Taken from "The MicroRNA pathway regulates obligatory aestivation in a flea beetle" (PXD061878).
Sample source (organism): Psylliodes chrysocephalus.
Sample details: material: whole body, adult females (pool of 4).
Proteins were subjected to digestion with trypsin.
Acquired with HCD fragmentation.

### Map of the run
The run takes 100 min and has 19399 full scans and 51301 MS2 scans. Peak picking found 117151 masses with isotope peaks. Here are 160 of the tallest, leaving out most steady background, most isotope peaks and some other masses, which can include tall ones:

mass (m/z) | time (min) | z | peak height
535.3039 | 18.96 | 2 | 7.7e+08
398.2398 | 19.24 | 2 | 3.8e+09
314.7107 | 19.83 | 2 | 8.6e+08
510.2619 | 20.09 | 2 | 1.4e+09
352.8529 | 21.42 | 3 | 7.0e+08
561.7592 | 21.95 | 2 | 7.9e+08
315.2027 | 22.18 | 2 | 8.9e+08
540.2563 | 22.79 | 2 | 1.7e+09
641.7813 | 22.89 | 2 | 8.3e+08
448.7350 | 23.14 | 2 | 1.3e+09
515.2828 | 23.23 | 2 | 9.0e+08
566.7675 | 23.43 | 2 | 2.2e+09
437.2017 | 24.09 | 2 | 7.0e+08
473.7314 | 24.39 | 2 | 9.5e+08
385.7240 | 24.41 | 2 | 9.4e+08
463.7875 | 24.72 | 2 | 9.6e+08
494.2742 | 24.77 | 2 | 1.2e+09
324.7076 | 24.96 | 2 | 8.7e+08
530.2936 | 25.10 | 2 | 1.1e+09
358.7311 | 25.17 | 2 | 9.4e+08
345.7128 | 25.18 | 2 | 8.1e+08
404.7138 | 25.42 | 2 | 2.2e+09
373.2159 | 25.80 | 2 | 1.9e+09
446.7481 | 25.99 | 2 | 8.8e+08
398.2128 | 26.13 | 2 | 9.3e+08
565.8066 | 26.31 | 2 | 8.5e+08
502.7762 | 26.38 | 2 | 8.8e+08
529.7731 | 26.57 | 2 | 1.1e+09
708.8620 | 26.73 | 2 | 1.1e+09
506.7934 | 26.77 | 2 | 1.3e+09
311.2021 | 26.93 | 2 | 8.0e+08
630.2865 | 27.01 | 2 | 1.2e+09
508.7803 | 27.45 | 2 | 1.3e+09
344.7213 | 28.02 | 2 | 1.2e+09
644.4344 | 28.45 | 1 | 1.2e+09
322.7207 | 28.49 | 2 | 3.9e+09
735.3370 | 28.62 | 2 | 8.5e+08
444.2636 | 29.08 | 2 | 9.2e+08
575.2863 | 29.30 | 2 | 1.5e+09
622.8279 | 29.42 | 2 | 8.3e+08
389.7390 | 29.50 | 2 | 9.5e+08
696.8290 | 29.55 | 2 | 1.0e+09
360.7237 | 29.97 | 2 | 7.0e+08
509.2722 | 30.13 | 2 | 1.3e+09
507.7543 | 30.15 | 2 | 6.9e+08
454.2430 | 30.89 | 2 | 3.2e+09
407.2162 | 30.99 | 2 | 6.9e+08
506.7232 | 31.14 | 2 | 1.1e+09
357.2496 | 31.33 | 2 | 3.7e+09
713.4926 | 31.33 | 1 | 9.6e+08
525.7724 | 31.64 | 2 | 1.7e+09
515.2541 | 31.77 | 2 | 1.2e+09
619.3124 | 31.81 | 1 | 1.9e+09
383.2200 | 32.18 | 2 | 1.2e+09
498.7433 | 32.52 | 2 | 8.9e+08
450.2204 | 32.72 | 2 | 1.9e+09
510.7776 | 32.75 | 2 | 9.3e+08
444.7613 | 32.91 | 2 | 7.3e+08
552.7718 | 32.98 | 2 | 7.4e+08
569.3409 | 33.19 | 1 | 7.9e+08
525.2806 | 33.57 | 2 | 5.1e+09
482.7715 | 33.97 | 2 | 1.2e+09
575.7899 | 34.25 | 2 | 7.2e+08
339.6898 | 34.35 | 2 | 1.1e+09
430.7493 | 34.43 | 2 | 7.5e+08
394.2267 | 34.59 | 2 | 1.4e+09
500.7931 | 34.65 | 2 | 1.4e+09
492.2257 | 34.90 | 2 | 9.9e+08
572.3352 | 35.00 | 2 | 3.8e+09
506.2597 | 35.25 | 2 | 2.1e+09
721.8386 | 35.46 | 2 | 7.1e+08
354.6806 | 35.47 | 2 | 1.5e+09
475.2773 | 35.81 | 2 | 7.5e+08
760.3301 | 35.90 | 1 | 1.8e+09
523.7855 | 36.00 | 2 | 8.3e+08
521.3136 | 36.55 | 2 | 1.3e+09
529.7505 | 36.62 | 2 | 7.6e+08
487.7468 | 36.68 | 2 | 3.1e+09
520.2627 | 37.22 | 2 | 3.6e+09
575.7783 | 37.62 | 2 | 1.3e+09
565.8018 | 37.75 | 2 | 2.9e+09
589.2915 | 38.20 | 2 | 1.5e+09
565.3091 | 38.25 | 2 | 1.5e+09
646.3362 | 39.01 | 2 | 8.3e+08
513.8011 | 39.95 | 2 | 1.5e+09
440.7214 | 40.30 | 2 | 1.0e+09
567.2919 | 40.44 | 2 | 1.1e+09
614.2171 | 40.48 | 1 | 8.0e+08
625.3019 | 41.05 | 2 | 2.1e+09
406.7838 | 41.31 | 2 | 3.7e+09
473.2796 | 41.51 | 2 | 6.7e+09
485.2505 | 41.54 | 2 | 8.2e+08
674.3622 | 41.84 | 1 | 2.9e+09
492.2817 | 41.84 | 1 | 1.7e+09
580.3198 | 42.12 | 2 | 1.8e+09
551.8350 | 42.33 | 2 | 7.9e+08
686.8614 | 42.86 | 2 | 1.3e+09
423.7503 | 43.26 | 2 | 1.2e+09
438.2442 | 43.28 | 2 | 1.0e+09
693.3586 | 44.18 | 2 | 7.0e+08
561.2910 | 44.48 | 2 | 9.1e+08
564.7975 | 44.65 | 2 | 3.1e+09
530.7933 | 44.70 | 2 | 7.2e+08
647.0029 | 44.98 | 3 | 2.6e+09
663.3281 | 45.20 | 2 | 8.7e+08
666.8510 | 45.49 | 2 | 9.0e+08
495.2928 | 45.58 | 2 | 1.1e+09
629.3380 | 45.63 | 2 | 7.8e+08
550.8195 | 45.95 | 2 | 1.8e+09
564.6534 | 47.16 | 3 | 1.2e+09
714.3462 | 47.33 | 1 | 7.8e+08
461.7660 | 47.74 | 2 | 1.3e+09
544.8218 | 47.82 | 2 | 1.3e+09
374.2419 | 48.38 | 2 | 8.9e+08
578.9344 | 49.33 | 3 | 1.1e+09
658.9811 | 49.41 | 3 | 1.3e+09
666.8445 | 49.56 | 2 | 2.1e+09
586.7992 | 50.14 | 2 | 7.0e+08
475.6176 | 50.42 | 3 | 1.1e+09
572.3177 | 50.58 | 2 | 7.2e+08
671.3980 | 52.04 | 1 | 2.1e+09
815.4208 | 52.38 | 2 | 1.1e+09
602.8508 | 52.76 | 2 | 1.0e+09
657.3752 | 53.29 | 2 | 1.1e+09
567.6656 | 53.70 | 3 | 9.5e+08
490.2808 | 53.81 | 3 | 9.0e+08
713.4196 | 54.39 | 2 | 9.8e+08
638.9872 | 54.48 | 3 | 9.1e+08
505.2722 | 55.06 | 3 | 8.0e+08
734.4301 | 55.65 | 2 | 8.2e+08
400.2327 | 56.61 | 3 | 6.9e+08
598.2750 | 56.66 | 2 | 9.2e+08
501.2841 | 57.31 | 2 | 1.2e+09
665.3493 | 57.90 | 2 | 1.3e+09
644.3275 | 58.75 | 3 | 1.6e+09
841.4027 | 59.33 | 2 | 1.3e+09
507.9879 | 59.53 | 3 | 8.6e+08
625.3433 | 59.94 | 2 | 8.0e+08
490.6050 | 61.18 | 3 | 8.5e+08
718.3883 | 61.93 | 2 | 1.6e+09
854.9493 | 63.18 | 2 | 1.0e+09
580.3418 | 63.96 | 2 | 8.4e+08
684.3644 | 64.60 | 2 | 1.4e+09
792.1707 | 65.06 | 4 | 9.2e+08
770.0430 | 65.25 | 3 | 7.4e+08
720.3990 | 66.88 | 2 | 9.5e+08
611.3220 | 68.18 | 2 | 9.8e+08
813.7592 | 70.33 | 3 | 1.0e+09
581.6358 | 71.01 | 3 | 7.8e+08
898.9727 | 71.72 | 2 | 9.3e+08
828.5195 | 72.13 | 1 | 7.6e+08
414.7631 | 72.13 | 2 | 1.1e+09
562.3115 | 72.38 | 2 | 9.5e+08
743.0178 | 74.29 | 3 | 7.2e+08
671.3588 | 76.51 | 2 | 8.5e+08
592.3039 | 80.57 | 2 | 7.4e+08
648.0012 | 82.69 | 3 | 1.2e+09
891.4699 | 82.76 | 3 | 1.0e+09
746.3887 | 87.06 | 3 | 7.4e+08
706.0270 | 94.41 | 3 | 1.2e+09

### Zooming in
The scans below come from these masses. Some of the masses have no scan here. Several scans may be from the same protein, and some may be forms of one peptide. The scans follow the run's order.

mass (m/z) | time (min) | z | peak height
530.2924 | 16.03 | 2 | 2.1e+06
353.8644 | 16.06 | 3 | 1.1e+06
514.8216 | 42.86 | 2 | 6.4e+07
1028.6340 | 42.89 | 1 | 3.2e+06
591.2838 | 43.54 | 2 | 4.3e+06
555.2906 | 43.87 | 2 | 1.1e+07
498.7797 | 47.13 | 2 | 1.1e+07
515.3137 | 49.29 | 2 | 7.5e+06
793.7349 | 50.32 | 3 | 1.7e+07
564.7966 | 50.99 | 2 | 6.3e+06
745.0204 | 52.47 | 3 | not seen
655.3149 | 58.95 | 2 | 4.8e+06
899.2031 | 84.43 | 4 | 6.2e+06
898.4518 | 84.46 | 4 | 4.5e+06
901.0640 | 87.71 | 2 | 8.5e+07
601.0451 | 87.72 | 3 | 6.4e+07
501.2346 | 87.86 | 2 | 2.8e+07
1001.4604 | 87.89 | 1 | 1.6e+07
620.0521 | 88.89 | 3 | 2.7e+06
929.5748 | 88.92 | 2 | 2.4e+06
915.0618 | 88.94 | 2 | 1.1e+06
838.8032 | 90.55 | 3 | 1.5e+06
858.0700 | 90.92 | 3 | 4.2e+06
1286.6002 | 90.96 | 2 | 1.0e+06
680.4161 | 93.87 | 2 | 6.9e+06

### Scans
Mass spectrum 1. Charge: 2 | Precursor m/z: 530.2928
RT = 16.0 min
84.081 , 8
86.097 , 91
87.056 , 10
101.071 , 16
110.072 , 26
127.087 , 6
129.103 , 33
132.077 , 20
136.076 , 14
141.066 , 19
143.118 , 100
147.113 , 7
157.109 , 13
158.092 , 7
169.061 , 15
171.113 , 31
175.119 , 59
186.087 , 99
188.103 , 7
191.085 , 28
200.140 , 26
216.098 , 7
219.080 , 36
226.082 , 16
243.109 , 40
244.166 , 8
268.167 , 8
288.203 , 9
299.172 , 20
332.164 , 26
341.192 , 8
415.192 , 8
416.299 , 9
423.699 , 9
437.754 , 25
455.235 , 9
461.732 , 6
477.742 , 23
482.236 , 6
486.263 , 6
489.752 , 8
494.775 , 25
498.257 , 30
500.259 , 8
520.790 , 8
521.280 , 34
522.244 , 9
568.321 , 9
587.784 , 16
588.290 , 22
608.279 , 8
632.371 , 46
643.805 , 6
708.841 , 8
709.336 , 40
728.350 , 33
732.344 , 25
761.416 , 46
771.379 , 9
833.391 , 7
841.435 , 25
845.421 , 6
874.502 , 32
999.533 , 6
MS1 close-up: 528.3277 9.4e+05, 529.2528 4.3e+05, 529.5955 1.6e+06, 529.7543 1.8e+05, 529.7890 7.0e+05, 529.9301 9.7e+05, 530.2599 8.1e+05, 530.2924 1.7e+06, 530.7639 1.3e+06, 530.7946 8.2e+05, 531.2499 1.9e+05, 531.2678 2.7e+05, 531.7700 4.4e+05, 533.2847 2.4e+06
Best match: ANLETDKIR
ID confidence: 99%
Lower-ranked matches: none
Protein: Uncharacterized protein (PSYICH_LOCUS333, A0A9P0G6H4)
Peaks accounted for: y1+ at 175.119; y2+ at 288.203; y3+ at 416.299; y5+ at 632.371; y6+ at 761.416; y7+ at 874.502; y7++ at 437.754; y8++ at 494.775; b2+ at 186.087; b3+ at 299.172; y1-H2O+ at 157.109; y8-NH3++ at 486.263; b2-NH3+ at 169.061; a2+ at 158.092; immonium K-NH3 at 84.081; immonium L/I at 86.097; immonium N at 87.056
Probable co-eluting peptide: M(+15.99)AIC(+57.02)INHGK/2 at m/z 530.26, with y1+ at 147.113; b2+ at 219.080; b3+ at 332.164; y3+ at 341.192; y4+ at 455.235; y5+ at 568.321; y6+ at 728.350; y7+ at 841.435

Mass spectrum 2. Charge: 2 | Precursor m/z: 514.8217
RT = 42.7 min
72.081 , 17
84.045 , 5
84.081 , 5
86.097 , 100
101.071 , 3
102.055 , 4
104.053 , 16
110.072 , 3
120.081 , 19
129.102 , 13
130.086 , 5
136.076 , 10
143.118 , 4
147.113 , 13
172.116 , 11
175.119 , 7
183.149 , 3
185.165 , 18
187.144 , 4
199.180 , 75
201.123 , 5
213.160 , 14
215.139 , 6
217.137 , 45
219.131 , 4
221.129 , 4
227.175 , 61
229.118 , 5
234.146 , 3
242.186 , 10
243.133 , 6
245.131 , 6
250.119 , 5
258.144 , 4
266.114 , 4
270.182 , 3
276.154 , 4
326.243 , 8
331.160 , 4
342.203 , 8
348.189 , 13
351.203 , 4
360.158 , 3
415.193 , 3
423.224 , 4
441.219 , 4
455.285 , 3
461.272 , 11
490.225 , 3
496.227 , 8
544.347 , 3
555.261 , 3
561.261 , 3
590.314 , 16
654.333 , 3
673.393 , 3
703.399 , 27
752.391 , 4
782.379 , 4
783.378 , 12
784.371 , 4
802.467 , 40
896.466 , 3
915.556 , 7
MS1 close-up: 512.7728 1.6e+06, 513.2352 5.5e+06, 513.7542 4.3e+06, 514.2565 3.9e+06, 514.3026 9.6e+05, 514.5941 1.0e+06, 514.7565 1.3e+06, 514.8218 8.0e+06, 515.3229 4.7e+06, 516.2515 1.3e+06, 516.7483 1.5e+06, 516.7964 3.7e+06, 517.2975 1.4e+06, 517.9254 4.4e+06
Best match: ILVLEINSK
ID confidence: 99%
Lower-ranked matches: none
Protein: Uncharacterized protein (PSYICH_LOCUS333, A0A9P0G6H4)
Peaks accounted for: y1+ at 147.113; y2+ at 234.146; y3+ at 348.189; y4+ at 461.272; y5+ at 590.314; y6+ at 703.399; y7+ at 802.467; y8+ at 915.556; b2+ at 227.175; b3+ at 326.243; y1-H2O+ at 129.102; y1-NH3+ at 130.086; y3-NH3+ at 331.160; a2+ at 199.180; internal LV-CO at 185.165; internal LV at 213.160; internal LE-CO at 215.139; internal LE at 243.133; internal VLE at 342.203; internal LVLE at 455.285; immonium V at 72.081; immonium E-H2O at 84.045; immonium K-NH3 at 84.081; immonium L/I at 86.097; immonium E at 102.055

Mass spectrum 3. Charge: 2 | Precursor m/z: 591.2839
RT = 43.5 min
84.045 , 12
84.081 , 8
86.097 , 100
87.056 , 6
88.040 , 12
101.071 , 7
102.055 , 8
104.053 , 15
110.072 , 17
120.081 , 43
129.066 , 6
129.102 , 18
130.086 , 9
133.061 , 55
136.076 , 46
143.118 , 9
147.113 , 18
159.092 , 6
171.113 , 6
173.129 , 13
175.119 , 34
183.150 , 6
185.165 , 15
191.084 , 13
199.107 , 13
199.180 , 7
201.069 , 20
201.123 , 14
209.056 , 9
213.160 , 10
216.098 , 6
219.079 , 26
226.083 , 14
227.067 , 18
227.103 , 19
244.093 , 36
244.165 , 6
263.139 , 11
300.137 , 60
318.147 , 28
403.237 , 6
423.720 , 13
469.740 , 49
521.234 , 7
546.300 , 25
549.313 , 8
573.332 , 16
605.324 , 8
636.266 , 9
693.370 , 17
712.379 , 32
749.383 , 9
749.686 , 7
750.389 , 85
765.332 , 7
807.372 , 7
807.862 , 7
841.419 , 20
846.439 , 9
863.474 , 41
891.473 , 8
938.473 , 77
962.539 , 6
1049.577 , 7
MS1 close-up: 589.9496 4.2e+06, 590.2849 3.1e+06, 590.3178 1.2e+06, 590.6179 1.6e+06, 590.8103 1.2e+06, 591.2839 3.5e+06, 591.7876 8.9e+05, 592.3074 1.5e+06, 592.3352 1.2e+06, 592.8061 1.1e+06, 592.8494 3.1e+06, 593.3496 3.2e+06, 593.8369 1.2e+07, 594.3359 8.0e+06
Best match: DQPEYNIFR
ID confidence: 99%
Lower-ranked matches: none
Protein: Thioredoxin domain-containing protein (PSYICH_LOCUS3985, A0A9P0CIT8)
Peaks accounted for: y1+ at 175.119; y4+ at 549.313; y5+ at 712.379; y6+ at 841.419; y7+ at 938.473; y7++ at 469.740; b2+ at 244.093; b2-H2O+ at 226.083; b2-NH3+ at 227.067; a1+ at 88.040; a2+ at 216.098; immonium E-H2O at 84.045; immonium L/I at 86.097; immonium N at 87.056; immonium Q at 101.071; immonium E at 102.055; immonium F at 120.081; immonium Y at 136.076
Probable co-eluting peptide: MSVIGFGTGGVR/2 at m/z 590.81, with b2+ at 219.079; b3+ at 318.147; y6+ at 546.300; y7+ at 693.370; y8+ at 750.389; y9+ at 863.474; y10+ at 962.539; y11+ at 1049.577

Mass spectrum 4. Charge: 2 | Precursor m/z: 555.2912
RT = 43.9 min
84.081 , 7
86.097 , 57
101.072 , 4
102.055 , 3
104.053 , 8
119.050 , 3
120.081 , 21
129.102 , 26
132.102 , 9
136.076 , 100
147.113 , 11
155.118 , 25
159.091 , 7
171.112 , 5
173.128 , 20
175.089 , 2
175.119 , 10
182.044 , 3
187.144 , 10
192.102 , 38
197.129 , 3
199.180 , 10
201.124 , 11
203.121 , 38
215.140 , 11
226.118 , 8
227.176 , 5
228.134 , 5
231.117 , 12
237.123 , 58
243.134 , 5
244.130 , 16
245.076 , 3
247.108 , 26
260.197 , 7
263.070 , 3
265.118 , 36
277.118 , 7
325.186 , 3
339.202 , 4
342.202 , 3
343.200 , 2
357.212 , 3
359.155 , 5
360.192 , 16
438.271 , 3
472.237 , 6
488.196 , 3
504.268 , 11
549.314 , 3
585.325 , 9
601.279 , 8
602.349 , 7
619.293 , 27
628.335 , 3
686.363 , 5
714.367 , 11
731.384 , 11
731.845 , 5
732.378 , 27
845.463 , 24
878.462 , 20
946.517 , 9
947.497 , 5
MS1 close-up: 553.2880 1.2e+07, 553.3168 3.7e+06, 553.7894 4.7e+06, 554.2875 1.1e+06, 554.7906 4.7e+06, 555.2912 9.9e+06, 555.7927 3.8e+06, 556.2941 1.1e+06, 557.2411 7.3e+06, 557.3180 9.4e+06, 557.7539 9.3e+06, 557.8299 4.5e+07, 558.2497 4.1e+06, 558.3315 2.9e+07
Best match: YTLLDKDEL
ID confidence: 99%
Lower-ranked matches: none
Protein: Thioredoxin domain-containing protein (PSYICH_LOCUS3985, A0A9P0CIT8)
Peaks accounted for: y1+ at 132.102; y4+ at 504.268; y5+ at 619.293; y6+ at 732.378; y7+ at 845.463; y8+ at 946.517; b2+ at 265.118; y2-H2O+ at 243.134; y5-H2O+ at 601.279; y6-H2O+ at 714.367; b2-H2O+ at 247.108; b3-H2O+ at 360.192; a2+ at 237.123; internal TL-CO at 187.144; internal TL-H2O at 197.129; internal LL-CO at 199.180; internal TL at 215.140; internal LL at 227.176; internal DK at 244.130; internal DE at 245.076; internal LLD at 342.202; internal LDK at 357.212; internal DKD at 359.155; internal DKDE at 488.196; immonium K-NH3 at 84.081; immonium L/I at 86.097; immonium E at 102.055; immonium Y at 136.076

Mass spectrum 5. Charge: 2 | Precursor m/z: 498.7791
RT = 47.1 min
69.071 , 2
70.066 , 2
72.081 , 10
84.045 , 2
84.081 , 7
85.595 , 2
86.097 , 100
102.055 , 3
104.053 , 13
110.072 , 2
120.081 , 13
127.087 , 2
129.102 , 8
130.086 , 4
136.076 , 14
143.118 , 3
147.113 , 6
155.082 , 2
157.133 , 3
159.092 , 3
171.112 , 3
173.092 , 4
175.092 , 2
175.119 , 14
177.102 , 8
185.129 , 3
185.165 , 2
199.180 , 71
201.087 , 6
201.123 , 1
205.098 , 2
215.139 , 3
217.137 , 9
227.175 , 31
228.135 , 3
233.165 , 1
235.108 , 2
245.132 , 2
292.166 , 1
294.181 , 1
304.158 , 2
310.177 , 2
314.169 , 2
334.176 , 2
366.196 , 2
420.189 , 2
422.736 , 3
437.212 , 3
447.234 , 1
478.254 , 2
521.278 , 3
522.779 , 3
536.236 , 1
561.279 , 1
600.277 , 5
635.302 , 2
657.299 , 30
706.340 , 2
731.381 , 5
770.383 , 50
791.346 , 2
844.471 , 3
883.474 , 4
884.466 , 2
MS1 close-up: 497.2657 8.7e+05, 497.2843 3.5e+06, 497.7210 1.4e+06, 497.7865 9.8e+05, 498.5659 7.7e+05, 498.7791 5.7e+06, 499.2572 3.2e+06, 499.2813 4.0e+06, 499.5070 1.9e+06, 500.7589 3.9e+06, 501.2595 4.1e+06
Best match: IIIGYFDR
ID confidence: 99%
Lower-ranked matches: none
Protein: Thioredoxin domain-containing protein (PSYICH_LOCUS3985, A0A9P0CIT8)
Peaks accounted for: y1+ at 175.119; y3+ at 437.212; y4+ at 600.277; y5+ at 657.299; y6+ at 770.383; y7+ at 883.474; b2+ at 227.175; y3-NH3+ at 420.189; a2+ at 199.180; internal IG-CO at 143.118; internal IG at 171.112; internal IGY at 334.176; immonium L/I at 86.097; immonium F at 120.081; immonium Y at 136.076

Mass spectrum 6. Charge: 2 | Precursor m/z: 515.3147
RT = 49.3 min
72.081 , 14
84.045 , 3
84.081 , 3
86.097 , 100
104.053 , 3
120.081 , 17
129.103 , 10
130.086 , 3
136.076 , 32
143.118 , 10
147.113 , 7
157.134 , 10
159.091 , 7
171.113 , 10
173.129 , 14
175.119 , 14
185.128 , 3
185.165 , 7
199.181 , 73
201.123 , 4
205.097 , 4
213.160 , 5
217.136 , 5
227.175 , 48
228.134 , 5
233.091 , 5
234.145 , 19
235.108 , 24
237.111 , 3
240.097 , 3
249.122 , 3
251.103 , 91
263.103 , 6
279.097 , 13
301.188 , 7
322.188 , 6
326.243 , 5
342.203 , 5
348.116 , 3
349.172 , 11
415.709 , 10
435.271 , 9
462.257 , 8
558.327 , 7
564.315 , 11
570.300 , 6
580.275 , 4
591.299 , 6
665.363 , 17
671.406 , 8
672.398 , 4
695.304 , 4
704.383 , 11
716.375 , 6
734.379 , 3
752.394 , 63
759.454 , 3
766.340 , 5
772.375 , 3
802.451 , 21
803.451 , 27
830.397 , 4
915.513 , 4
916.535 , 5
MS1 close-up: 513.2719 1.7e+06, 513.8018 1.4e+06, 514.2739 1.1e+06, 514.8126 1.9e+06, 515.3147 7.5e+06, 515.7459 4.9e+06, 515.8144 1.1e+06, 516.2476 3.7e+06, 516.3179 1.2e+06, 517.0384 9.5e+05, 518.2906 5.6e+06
Compared with scan 2, the neutral mass is about 0.99 Da heavier. The peaks in common include that scan's b2+, b3+, y1+ and y2+. Moved by the same mass: scan 2's y3+ to 349.172, y4+ to 462.257, y5+ to 591.299, y6+ to 704.383, y7+ to 803.451.
Best match: ILVLEIN(+0.98)SK
ID confidence: 99%
Lower-ranked matches: none
Protein: Uncharacterized protein (PSYICH_LOCUS333, A0A9P0G6H4)
Peaks accounted for: y1+ at 147.113; y2+ at 234.145; y3+ at 349.172; y4+ at 462.257; y5+ at 591.299; y6+ at 704.383; y7+ at 803.451; y8+ at 916.535; b2+ at 227.175; b3+ at 326.243; y1-H2O+ at 129.103; y1-NH3+ at 130.086; a2+ at 199.181; internal VLE at 342.203; immonium V at 72.081; immonium E-H2O at 84.045; immonium K-NH3 at 84.081; immonium L/I at 86.097

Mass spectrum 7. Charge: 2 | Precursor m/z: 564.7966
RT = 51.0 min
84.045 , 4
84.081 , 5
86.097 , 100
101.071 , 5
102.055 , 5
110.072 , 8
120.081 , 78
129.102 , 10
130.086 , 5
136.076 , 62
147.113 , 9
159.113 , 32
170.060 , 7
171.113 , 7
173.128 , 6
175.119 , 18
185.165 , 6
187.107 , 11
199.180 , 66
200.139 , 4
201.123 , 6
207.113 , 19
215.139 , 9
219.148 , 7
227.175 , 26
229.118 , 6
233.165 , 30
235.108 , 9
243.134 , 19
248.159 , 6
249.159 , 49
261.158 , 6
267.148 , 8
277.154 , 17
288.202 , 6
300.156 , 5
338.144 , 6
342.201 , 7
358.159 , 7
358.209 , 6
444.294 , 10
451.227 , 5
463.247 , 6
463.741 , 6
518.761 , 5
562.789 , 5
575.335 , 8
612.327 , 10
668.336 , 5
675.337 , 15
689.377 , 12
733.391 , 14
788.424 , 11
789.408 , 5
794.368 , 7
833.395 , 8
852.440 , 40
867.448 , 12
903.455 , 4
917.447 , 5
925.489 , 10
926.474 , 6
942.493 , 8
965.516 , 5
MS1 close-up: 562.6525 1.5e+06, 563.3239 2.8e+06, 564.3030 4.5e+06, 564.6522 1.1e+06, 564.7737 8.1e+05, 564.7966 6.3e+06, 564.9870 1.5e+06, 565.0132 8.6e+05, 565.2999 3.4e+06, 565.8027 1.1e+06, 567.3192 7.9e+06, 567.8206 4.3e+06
Best match: SVEAFTSFIK
ID confidence: 60%
Lower-ranked matches: none
Protein: Thioredoxin domain-containing protein (PSYICH_LOCUS3985, A0A9P0CIT8), if the peptide is right
Peaks accounted for: y1+ at 147.113; y8+ at 942.493; b2+ at 187.107; y1-H2O+ at 129.102; y1-NH3+ at 130.086; a2+ at 159.113; internal VEA at 300.156; immonium E-H2O at 84.045; immonium K-NH3 at 84.081; immonium L/I at 86.097; immonium E at 102.055; immonium F at 120.081

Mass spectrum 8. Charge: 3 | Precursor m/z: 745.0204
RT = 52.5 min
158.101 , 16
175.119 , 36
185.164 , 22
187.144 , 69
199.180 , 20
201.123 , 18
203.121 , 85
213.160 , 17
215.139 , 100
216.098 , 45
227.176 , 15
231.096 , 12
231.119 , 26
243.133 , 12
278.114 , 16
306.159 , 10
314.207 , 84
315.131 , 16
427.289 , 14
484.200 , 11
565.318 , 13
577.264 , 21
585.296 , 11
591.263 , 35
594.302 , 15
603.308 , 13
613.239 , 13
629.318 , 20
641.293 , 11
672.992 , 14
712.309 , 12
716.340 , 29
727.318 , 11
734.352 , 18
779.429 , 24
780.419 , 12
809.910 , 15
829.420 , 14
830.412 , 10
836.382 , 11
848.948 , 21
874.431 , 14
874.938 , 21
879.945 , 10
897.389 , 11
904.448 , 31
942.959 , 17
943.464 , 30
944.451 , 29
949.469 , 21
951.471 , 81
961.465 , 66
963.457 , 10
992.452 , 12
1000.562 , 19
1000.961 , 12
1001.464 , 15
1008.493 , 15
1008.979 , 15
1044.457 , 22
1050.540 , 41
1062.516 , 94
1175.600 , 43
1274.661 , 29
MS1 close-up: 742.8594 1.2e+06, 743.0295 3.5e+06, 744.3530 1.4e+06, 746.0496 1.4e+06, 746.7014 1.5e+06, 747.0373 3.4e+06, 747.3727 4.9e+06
Best match: SQMHEVGQFHVGDMINVFR with an M+2 precursor
ID confidence: 99%
Lower-ranked matches: none
Protein: DNA damage-binding protein 1 (PSYICH_LOCUS14499, A0A9P0GG15)
Peaks accounted for: y1+ at 175.119; y6+ at 779.429; y8+ at 951.471; y9+ at 1050.540; y10++ at 594.302; y14++ at 809.910; y15++ at 874.431; y16++ at 942.959; b2+ at 216.098; b4+ at 484.200; b5+ at 613.239; b6+ at 712.309; b8+ at 897.389; b9+ at 1044.457; b10++ at 591.263; y10-H2O++ at 585.296; y15++ 13C at 874.938; y16++ 13C at 943.464

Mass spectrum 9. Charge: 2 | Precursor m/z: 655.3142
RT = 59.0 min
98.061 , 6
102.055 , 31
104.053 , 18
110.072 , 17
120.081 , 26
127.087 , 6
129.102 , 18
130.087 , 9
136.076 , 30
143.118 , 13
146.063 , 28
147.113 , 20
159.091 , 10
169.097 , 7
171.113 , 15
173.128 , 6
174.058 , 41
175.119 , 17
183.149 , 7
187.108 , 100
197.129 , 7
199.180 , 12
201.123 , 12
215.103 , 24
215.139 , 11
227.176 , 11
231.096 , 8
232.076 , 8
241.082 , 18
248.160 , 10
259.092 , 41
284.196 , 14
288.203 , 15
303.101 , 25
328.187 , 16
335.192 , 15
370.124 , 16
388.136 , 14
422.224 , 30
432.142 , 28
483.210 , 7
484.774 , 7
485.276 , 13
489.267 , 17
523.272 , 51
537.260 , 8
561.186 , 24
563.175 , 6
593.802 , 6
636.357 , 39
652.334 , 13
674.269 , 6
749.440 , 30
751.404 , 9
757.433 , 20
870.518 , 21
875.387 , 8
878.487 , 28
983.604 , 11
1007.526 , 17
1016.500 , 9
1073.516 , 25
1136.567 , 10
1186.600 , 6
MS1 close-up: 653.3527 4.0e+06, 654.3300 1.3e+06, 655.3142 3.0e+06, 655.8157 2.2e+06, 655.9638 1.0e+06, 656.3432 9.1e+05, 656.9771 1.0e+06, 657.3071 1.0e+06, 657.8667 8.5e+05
Best match: (+42.01)-MEEELLTSSTK
ID confidence: 99%
Lower-ranked matches: none
Protein: Protein RER1 (PSYICH_LOCUS1806, A0A9P0CK31)
Peaks accounted for: y1+ at 147.113; y2+ at 248.160; y3+ at 335.192; y4+ at 422.224; y5+ at 523.272; y6+ at 636.357; y7+ at 749.440; y8+ at 878.487; y9+ at 1007.526; y10+ at 1136.567; b1+ at 174.058; b2+ at 303.101; b3+ at 432.142; b4+ at 561.186; b5+ at 674.269; y1-H2O+ at 129.102; y1-NH3+ at 130.087; a1+ at 146.063; internal EEE-H2O at 370.124; internal EEE at 388.136; immonium E at 102.055; immonium M at 104.053

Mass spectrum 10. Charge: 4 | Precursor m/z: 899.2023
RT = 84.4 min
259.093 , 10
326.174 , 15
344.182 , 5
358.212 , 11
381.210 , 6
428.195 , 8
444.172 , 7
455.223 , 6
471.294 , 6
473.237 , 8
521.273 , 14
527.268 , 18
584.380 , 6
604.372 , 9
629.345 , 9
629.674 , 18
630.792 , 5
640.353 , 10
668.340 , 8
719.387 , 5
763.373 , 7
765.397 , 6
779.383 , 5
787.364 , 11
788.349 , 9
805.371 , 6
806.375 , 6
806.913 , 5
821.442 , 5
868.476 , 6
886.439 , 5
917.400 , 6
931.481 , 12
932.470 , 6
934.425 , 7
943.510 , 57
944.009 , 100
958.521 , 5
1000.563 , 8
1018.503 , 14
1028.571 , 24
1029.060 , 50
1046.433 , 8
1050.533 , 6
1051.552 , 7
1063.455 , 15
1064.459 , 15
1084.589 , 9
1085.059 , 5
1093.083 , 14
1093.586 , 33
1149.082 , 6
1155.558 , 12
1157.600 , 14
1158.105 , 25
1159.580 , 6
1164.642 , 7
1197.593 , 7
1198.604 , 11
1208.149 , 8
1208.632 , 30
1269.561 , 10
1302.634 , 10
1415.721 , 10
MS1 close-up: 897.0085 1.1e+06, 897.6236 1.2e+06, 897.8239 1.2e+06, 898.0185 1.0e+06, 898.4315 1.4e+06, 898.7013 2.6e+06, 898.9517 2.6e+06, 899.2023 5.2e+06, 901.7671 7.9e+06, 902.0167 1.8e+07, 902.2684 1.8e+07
Best match: EITFENAEELTEEGLPFLILFHSPDDKESIK with an M+3 precursor
ID confidence: 99%
Lower-ranked matches: none
Protein: Thioredoxin domain-containing protein (PSYICH_LOCUS3985, A0A9P0CIT8)
Peaks accounted for: y5+ at 604.372; y6+ at 719.387; y8+ at 931.481; y9+ at 1018.503; y10+ at 1155.558; y11+ at 1302.634; y12+ at 1415.721; y14++ at 821.442; y16++ at 943.510; y16+++ at 629.345; y18++ at 1028.571; y19++ at 1093.083; y20++ at 1157.600; y21++ at 1208.149; b3+ at 344.182; b7+ at 805.371; b8+ at 934.425; b9+ at 1063.455; y20-NH3++ at 1149.082; b3-H2O+ at 326.174; b4-H2O+ at 473.237; b7-H2O+ at 787.364; b7-NH3+ at 788.349; b8-NH3+ at 917.400; b9-NH3+ at 1046.433; precursor+++ at 1197.593; internal LPF at 358.212; internal ENAE at 444.172; internal LPFL at 471.294; internal PFLIL at 584.380; y16+++ 13C at 629.674; b7+ 13C at 806.375; y16++ 13C at 944.009; b9+ 13C at 1064.459; y19++ 13C at 1093.586; y20++ 13C at 1158.105

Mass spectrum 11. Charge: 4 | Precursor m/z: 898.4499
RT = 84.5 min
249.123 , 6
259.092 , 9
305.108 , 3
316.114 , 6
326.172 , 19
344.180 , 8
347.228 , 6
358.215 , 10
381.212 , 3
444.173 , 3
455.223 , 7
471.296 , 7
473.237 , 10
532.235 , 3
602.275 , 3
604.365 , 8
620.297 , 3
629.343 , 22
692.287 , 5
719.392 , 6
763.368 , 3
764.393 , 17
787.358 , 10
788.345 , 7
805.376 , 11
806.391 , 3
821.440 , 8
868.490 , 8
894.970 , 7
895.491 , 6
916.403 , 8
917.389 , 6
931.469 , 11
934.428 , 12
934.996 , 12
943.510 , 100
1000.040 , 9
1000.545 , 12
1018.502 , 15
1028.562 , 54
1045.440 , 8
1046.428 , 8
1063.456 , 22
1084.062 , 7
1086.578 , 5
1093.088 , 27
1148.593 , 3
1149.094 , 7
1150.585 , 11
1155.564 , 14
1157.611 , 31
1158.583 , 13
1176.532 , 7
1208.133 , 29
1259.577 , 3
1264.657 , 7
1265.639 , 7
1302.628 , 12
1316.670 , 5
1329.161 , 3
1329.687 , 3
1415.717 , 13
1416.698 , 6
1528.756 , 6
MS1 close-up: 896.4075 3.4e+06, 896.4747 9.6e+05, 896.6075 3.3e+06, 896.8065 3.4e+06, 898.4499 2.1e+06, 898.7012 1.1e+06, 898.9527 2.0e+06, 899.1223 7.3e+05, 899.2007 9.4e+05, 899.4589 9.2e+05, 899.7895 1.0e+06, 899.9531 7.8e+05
Best match: EITFENAEELTEEGLPFLILFHSPDDKESIK
ID confidence: 99%
Lower-ranked matches: none
Protein: Thioredoxin domain-containing protein (PSYICH_LOCUS3985, A0A9P0CIT8)
Peaks accounted for: y3+ at 347.228; y5+ at 604.365; y6+ at 719.392; y8+ at 931.469; y9+ at 1018.502; y10+ at 1155.564; y11+ at 1302.628; y12+ at 1415.717; y14++ at 821.440; y15++ at 894.970; y16++ at 943.510; y16+++ at 629.343; y17++ at 1000.040; y18++ at 1028.562; y19++ at 1093.088; y20++ at 1157.611; y21++ at 1208.133; y22++ at 1264.657; b3+ at 344.180; b5+ at 620.297; b7+ at 805.376; b8+ at 934.428; b9+ at 1063.456; b10+ at 1176.532; y16-NH3++ at 934.996; y19-H2O++ at 1084.062; y20-H2O++ at 1148.593; y20-NH3++ at 1149.094; b3-H2O+ at 326.172; b4-H2O+ at 473.237; b5-H2O+ at 602.275; b7-H2O+ at 787.358; b7-NH3+ at 788.345; b8-H2O+ at 916.403; b8-NH3+ at 917.389; b9-H2O+ at 1045.440; b9-NH3+ at 1046.428; b11-H2O+ at 1259.577; internal TF at 249.123; internal EE at 259.092; internal EEG at 316.114; internal LPF at 358.215; internal ENAE at 444.173; internal LPFL at 471.296; y17++ 13C at 1000.545

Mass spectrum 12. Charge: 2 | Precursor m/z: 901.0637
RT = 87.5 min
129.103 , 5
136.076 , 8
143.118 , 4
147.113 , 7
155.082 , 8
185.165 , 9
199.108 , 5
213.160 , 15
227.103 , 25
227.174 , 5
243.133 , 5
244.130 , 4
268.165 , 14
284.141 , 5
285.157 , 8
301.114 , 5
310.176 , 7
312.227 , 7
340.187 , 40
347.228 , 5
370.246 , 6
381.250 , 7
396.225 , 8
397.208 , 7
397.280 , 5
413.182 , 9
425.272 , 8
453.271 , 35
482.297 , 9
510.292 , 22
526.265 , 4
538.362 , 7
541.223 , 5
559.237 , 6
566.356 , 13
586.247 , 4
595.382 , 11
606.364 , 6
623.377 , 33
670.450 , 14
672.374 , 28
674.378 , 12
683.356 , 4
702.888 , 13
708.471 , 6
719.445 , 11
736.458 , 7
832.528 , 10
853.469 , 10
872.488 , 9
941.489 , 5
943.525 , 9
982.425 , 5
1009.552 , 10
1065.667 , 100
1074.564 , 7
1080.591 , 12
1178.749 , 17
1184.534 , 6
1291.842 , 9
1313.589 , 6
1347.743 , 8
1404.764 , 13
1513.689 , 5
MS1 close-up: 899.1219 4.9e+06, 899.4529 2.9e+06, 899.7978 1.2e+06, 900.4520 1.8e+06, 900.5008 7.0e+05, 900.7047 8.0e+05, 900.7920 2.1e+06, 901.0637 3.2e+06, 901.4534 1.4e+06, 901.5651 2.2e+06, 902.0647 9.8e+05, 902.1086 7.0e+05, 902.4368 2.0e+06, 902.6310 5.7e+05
Best match: GIPELLIPALNPLILSK
ID confidence: 98%
Lower-ranked matches: none
Protein: Uncharacterized protein (PSYICH_LOCUS333, A0A9P0G6H4)
Peaks accounted for: y1+ at 147.113; y3+ at 347.228; y6+ at 670.450; y10+ at 1065.667; y11+ at 1178.749; y12+ at 1291.842; b3+ at 268.165; b4+ at 397.208; b5+ at 510.292; b6+ at 623.377; b7+ at 736.458; y1-H2O+ at 129.103; a2+ at 143.118; a5+ at 482.297; a6+ at 595.382; internal IPE at 340.187; internal PALN at 396.225; internal IPEL at 453.271; internal PELLI at 566.356; internal PALNPL at 606.364

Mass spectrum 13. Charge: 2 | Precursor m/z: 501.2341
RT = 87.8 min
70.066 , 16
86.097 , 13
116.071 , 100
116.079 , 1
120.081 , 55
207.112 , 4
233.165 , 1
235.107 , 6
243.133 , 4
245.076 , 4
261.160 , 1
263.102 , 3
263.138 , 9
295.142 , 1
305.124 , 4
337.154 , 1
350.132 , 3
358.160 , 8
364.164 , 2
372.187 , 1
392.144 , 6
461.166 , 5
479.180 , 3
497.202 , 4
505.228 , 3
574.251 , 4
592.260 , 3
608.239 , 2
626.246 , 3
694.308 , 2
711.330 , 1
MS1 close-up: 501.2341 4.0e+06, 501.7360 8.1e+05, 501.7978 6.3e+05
Best match: FSFDELFP
ID confidence: 85%
Lower-ranked matches: none
Protein: Uncharacterized protein (PSYICH_LOCUS333, A0A9P0G6H4)
Peaks accounted for: y1+ at 116.071; y2+ at 263.138; b2+ at 235.107; b4+ at 497.202; b5+ at 626.246; b3-H2O+ at 364.164; b5-H2O+ at 608.239; a2+ at 207.112; internal LF-CO at 233.165; internal EL at 243.133; internal DE at 245.076; internal LF at 261.160; internal FD at 263.102; internal SFD at 350.132; internal DEL at 358.160; internal FDE at 392.144; internal SFDE at 479.180; internal FDEL at 505.228; immonium P at 70.066; immonium L/I at 86.097; immonium F at 120.081

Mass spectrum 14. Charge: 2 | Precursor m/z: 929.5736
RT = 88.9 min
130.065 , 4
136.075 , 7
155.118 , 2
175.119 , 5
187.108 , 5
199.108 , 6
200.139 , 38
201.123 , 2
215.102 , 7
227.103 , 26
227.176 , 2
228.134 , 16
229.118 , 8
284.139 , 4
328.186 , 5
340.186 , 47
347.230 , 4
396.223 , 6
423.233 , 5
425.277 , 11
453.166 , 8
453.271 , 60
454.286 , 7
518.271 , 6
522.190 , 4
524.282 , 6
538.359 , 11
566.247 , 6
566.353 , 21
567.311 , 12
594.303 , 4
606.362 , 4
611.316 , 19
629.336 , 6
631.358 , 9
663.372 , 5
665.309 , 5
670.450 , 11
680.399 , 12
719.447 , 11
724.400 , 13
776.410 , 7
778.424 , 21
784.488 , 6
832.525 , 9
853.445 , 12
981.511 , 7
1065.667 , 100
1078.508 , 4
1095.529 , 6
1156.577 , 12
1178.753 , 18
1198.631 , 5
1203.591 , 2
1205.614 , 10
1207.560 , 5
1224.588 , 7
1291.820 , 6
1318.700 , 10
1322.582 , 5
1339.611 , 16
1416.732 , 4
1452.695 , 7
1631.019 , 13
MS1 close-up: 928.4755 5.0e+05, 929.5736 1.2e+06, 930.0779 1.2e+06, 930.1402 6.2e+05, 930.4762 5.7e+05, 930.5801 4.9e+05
Best match: (+57.02)-GIPELLIPALNPLILSK
ID confidence: 35%
Lower-ranked matches: none
Protein: Uncharacterized protein (PSYICH_LOCUS333, A0A9P0G6H4), if the peptide is right
Peaks accounted for: y3+ at 347.230; y6+ at 670.450; y7+ at 784.488; y10+ at 1065.667; y11+ at 1178.753; y12+ at 1291.820; y15+ at 1631.019; b2+ at 228.134; b5+ at 567.311; b6+ at 680.399; a2+ at 200.139; internal IPE at 340.186; internal PALN at 396.223; internal IPEL at 453.271; internal PELLI at 566.353; internal PALNPL at 606.362

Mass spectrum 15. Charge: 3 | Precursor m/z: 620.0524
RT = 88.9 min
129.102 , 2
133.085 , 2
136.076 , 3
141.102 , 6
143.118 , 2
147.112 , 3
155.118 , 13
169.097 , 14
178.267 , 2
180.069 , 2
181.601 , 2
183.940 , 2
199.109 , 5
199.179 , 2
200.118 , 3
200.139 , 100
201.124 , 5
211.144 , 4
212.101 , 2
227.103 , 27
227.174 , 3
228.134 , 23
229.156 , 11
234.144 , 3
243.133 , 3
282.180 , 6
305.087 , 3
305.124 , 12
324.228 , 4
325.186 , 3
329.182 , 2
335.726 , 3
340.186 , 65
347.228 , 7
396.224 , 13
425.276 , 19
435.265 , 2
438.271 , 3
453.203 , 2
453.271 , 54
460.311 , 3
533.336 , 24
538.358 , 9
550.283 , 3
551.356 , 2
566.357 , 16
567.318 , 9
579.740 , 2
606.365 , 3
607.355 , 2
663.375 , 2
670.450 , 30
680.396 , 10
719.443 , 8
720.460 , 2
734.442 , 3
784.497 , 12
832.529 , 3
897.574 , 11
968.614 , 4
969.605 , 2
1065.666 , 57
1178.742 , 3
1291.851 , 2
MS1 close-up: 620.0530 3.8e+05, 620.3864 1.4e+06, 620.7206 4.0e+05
Relative to scan 12, the neutral mass is about 57.02 Da heavier. Shared peaks include that scan's y1+, y3+, y6+, y10+ and y11+. Shifted by that mass: that scan's b3+ to 325.186, b5+ to 567.318, b6+ to 680.396.
Best match: (+57.02)-GIPELLIPALNPLILSK
ID confidence: 70%
Lower-ranked matches: none
Protein: Uncharacterized protein (PSYICH_LOCUS333, A0A9P0G6H4), if the peptide is right
Peaks accounted for: y1+ at 147.112; y2+ at 234.144; y3+ at 347.228; y4+ at 460.311; y6+ at 670.450; y6++ at 335.726; y7+ at 784.497; y8+ at 897.574; y9+ at 968.614; y10+ at 1065.666; y10++ at 533.336; y11+ at 1178.742; b2+ at 228.134; b3+ at 325.186; b5+ at 567.318; b6+ at 680.396; y1-H2O+ at 129.102; a2+ at 200.139; internal PA-CO at 141.102; internal PA at 169.097; internal PE-CO at 199.109; internal LL-CO at 199.179; internal LS at 201.124; internal IP at 211.144; internal NP at 212.101; internal PE at 227.103; internal LL at 227.174; internal EL at 243.133; internal IPA at 282.180; internal LIP at 324.228; internal IPE at 340.186; internal PALN at 396.224; internal LNPL at 438.271; internal IPEL at 453.271; internal PELLI at 566.357

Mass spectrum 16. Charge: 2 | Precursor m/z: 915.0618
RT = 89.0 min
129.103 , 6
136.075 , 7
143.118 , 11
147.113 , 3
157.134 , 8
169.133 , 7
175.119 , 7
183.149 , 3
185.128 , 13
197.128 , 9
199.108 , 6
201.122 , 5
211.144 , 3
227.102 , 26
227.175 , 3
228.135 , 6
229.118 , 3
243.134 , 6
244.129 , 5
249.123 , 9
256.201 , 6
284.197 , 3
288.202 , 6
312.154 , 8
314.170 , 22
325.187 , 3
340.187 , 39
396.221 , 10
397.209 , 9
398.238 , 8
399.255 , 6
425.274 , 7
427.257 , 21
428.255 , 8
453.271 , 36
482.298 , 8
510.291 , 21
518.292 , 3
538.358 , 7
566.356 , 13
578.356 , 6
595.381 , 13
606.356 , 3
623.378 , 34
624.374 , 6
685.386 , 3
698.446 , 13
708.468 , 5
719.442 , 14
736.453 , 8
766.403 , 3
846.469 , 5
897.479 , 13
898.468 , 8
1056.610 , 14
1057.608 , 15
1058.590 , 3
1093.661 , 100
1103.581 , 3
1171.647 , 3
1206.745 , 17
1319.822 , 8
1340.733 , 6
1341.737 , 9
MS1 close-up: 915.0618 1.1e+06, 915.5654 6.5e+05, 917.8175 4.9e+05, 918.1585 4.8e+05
Best match: GIPELLIPALNPLILS(+27.99)K
ID confidence: 40%
Lower-ranked matches: none
Protein: Uncharacterized protein (PSYICH_LOCUS333, A0A9P0G6H4), if the peptide is right
Peaks accounted for: y1+ at 147.113; y6+ at 698.446; y10+ at 1093.661; y11+ at 1206.745; y12+ at 1319.822; b4+ at 397.209; b5+ at 510.291; b6+ at 623.378; b7+ at 736.453; y1-H2O+ at 129.103; y2-H2O+ at 244.129; a2+ at 143.118; a5+ at 482.298; a6+ at 595.381; a7+ at 708.468; internal LNP at 325.187; internal IPE at 340.187; internal PALN at 396.221; internal IPEL at 453.271; internal PELLI at 566.356; internal PALNPL at 606.356

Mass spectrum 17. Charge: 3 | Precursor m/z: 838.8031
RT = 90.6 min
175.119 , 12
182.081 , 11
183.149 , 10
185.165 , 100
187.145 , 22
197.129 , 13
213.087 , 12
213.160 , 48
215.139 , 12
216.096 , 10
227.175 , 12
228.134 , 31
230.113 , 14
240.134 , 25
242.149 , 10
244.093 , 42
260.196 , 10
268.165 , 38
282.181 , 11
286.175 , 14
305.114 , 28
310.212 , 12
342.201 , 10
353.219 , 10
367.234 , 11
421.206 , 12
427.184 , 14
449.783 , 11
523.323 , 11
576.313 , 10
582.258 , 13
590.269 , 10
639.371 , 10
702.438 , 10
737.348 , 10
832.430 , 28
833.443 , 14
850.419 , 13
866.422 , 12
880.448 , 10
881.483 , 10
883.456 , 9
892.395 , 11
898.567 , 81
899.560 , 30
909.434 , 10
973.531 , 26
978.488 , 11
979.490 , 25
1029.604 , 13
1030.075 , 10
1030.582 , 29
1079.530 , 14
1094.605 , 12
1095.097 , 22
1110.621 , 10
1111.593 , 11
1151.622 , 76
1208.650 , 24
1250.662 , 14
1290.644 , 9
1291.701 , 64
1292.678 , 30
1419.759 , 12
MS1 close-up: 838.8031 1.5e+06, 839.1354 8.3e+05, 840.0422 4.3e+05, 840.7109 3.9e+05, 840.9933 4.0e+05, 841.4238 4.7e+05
Best match: VLNENALEVIKDFMPVLTEVIK
ID confidence: 90%
Lower-ranked matches: none
Protein: Uncharacterized protein (PSYICH_LOCUS333, A0A9P0G6H4)
Peaks accounted for: y2+ at 260.196; y6+ at 702.438; y8+ at 898.567; y8++ at 449.783; y9+ at 1029.604; y11+ at 1291.701; y18++ at 1030.075; y19++ at 1094.605; y20++ at 1151.622; b2+ at 213.160; b8+ at 883.456; y5-H2O++ at 286.175; b8-NH3+ at 866.422; a2+ at 185.165; internal PVL at 310.212; internal LEV at 342.201; internal PVLTEV at 639.371

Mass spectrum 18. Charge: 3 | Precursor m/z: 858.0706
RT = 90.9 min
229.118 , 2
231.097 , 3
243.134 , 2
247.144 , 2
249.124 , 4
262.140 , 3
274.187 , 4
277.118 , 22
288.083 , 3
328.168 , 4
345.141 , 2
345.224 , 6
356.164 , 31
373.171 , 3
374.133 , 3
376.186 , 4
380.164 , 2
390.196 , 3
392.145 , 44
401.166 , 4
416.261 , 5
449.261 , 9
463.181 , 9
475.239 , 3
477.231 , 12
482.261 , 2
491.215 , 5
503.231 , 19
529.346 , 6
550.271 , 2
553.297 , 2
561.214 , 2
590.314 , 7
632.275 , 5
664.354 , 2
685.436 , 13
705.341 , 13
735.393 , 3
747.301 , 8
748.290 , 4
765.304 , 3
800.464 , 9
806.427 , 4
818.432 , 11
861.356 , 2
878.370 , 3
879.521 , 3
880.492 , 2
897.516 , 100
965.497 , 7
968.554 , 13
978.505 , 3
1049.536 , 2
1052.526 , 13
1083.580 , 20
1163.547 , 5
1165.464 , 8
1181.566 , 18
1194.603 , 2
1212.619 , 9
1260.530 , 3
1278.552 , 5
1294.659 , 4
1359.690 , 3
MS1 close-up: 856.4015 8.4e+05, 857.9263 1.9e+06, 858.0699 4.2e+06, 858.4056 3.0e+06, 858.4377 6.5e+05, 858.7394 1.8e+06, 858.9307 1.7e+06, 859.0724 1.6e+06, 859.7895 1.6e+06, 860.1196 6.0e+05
Best match: TENSEGFIDGDLIESFLDLSQDK
ID confidence: 99%
Lower-ranked matches: none
Protein: DNA damage-binding protein 1 (PSYICH_LOCUS14499, A0A9P0GG15)
Peaks accounted for: y2+ at 262.140; y3+ at 390.196; y4+ at 477.231; y5+ at 590.314; y6+ at 705.341; y7+ at 818.432; y8+ at 965.497; y9+ at 1052.526; y10+ at 1181.566; y11+ at 1294.659; b2+ at 231.097; b3+ at 345.141; b5+ at 561.214; b7+ at 765.304; b11+ at 1165.464; b12+ at 1278.552; y3-NH3+ at 373.171; y10-H2O+ at 1163.547; b7-H2O+ at 747.301; b8-NH3+ at 861.356; b12-H2O+ at 1260.530; internal DGD at 288.083; internal FID at 376.186; internal IDGD at 401.166

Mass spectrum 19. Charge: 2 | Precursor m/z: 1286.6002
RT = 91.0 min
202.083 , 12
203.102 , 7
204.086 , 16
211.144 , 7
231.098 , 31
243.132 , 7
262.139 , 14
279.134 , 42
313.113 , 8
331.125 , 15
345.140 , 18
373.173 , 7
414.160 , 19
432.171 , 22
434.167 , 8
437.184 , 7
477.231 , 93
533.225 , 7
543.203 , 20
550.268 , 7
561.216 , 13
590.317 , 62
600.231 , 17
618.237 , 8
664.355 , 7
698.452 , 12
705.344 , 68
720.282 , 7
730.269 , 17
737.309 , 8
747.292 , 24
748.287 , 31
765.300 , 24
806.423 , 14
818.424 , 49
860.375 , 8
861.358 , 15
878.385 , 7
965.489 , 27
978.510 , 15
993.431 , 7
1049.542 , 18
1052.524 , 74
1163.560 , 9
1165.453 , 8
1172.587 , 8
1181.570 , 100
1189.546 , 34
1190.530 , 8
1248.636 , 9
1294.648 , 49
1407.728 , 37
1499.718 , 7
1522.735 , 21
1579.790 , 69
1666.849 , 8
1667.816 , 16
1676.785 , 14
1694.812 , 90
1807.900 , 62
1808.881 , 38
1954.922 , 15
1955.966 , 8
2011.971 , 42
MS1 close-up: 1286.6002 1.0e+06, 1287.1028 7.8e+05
The same neutral mass as scan 18, in a different charge state and at about the same time. The peaks in common include scan 18's y4+, y5+, y6+, y7+, y8+, y9+, y10+ and y11+.
Best match: TENSEGFIDGDLIESFLDLSQDK
ID confidence: 99%
Lower-ranked matches: none
Protein: DNA damage-binding protein 1 (PSYICH_LOCUS14499, A0A9P0GG15)
Peaks accounted for: y2+ at 262.139; y4+ at 477.231; y5+ at 590.317; y6+ at 705.344; y7+ at 818.424; y8+ at 965.489; y9+ at 1052.524; y10+ at 1181.570; y11+ at 1294.648; y12+ at 1407.728; y13+ at 1522.735; y14+ at 1579.790; y15+ at 1694.812; y16+ at 1807.900; y18+ at 2011.971; b2+ at 231.098; b3+ at 345.140; b4+ at 432.171; b5+ at 561.216; b6+ at 618.237; b7+ at 765.300; b8+ at 878.385; b9+ at 993.431; b11+ at 1165.453; y3-NH3+ at 373.173; y10-H2O+ at 1163.560; y15-H2O+ at 1676.785; b4-H2O+ at 414.160; b5-H2O+ at 543.203; b6-H2O+ at 600.231; b7-H2O+ at 747.292; b7-NH3+ at 748.287; b8-H2O+ at 860.375; b8-NH3+ at 861.358; a2+ at 203.102; a7+ at 737.309; internal NS at 202.083; internal IE at 243.132; internal ENS-H2O at 313.113; internal ENS at 331.125

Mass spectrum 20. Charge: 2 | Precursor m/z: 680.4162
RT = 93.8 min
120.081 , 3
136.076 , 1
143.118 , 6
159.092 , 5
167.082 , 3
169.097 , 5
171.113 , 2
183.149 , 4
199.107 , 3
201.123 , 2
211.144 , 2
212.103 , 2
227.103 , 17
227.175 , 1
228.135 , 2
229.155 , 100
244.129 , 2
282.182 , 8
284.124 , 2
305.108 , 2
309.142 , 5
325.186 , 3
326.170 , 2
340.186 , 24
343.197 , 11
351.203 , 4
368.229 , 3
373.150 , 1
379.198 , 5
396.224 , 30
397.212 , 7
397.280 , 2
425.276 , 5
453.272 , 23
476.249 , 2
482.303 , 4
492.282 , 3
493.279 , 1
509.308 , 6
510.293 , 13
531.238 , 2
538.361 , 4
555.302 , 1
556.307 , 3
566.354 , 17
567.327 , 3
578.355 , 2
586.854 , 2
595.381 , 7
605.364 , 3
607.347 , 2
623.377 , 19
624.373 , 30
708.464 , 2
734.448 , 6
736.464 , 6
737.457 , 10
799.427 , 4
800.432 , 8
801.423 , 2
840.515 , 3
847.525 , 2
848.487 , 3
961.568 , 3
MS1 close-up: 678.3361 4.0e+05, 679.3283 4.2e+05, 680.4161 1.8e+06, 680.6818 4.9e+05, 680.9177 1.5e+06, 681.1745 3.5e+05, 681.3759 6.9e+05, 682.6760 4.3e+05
Against scan 12, this peptide measures about 441.30 Da lighter. The peaks in common include scan 12's b4+, b5+, b6+ and b7+. Moved by the same mass: scan 12's y6+ to 229.155 (y2+ here), y10+ to 624.373 (y6+ here), y11+ to 737.457 (y7+ here).
Best match: GIPELLIPALNPL
ID confidence: 99%
Lower-ranked matches: none
Protein: Uncharacterized protein (PSYICH_LOCUS333, A0A9P0G6H4)
Peaks accounted for: y2+ at 229.155; y3+ at 343.197; y6+ at 624.373; y7+ at 737.457; b2+ at 171.113; b4+ at 397.212; b5+ at 510.293; b6+ at 623.377; b7+ at 736.464; y2-H2O+ at 211.144; y3-H2O+ at 325.186; y3-NH3+ at 326.170; y6-NH3+ at 607.347; b4-H2O+ at 379.198; b5-H2O+ at 492.282; b6-H2O+ at 605.364; a2+ at 143.118; a6+ at 595.381; a7+ at 708.464; internal PA at 169.097; internal PE-CO at 199.107; internal NP at 212.103; internal PE at 227.103; internal LL at 227.175; internal LN at 228.135; internal IPA at 282.182; internal IPE at 340.186; internal PALN at 396.224; internal IPEL at 453.272; internal PALNP at 493.279; internal PELLI at 566.354

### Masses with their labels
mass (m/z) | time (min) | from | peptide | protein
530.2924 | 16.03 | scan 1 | ANLETDKIR | Uncharacterized protein (A0A9P0G6H4)
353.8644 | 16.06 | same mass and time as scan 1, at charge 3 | ANLETDKIR | Uncharacterized protein (A0A9P0G6H4)
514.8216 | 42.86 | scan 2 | ILVLEINSK | Uncharacterized protein (A0A9P0G6H4)
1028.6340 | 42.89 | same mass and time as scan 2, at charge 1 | ILVLEINSK | Uncharacterized protein (A0A9P0G6H4)
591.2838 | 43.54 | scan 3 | DQPEYNIFR | Thioredoxin domain-containing protein (A0A9P0CIT8)
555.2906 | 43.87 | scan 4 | YTLLDKDEL | Thioredoxin domain-containing protein (A0A9P0CIT8)
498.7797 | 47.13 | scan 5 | IIIGYFDR | Thioredoxin domain-containing protein (A0A9P0CIT8)
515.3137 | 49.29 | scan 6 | ILVLEIN(+0.98)SK | Uncharacterized protein (A0A9P0G6H4)
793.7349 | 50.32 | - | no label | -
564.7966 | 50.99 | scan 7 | SVEAFTSFIK (uncertain) | Thioredoxin domain-containing protein (A0A9P0CIT8), if the peptide is right
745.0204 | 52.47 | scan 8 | SQMHEVGQFHVGDMINVFR with an M+2 precursor | DNA damage-binding protein 1 (A0A9P0GG15)
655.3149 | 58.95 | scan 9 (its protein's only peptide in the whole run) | (+42.01)-MEEELLTSSTK | Protein RER1 (A0A9P0CK31) (rests on one peptide)
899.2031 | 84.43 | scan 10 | EITFENAEELTEEGLPFLILFHSPDDKESIK with an M+3 precursor | Thioredoxin domain-containing protein (A0A9P0CIT8)
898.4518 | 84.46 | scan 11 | EITFENAEELTEEGLPFLILFHSPDDKESIK | Thioredoxin domain-containing protein (A0A9P0CIT8)
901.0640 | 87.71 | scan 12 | GIPELLIPALNPLILSK | Uncharacterized protein (A0A9P0G6H4)
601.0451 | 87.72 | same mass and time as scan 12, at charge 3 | GIPELLIPALNPLILSK | Uncharacterized protein (A0A9P0G6H4)
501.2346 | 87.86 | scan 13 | FSFDELFP | Uncharacterized protein (A0A9P0G6H4)
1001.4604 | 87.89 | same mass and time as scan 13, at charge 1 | FSFDELFP | Uncharacterized protein (A0A9P0G6H4)
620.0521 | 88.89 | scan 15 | (+57.02)-GIPELLIPALNPLILSK (uncertain) | Uncharacterized protein (A0A9P0G6H4), if the peptide is right
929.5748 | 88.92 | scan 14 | (+57.02)-GIPELLIPALNPLILSK (only a guess) | Uncharacterized protein (A0A9P0G6H4), if the peptide is right
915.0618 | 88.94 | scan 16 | GIPELLIPALNPLILS(+27.99)K (only a guess) | Uncharacterized protein (A0A9P0G6H4), if the peptide is right
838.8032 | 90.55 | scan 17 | VLNENALEVIKDFMPVLTEVIK | Uncharacterized protein (A0A9P0G6H4)
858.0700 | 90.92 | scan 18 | TENSEGFIDGDLIESFLDLSQDK | DNA damage-binding protein 1 (A0A9P0GG15)
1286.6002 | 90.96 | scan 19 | TENSEGFIDGDLIESFLDLSQDK | DNA damage-binding protein 1 (A0A9P0GG15)
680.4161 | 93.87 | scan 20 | GIPELLIPALNPL | Uncharacterized protein (A0A9P0G6H4)

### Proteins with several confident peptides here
- Scans 1, 2, 6, 12, 13, 17 and 20: 6 peptides of Uncharacterized protein (PSYICH_LOCUS333, A0A9P0G6H4). These scans cover residues 53-78, 127-135, 199-220 and 234-241 of its 241 residues. Scans 14, 15 and 16 may belong here too.
- Scans 3, 4, 5, 10 and 11: 4 peptides of Thioredoxin domain-containing protein (PSYICH_LOCUS3985, A0A9P0CIT8). These scans cover residues 163-170, 172-180, 251-281 and 397-405 of its 405 residues. Scan 7 may belong here too.
- Scans 8, 18 and 19: 2 peptides of DNA damage-binding protein 1 (PSYICH_LOCUS14499, A0A9P0GG15). These scans cover residues 995-1013 and 1087-1109 of its 1135 residues.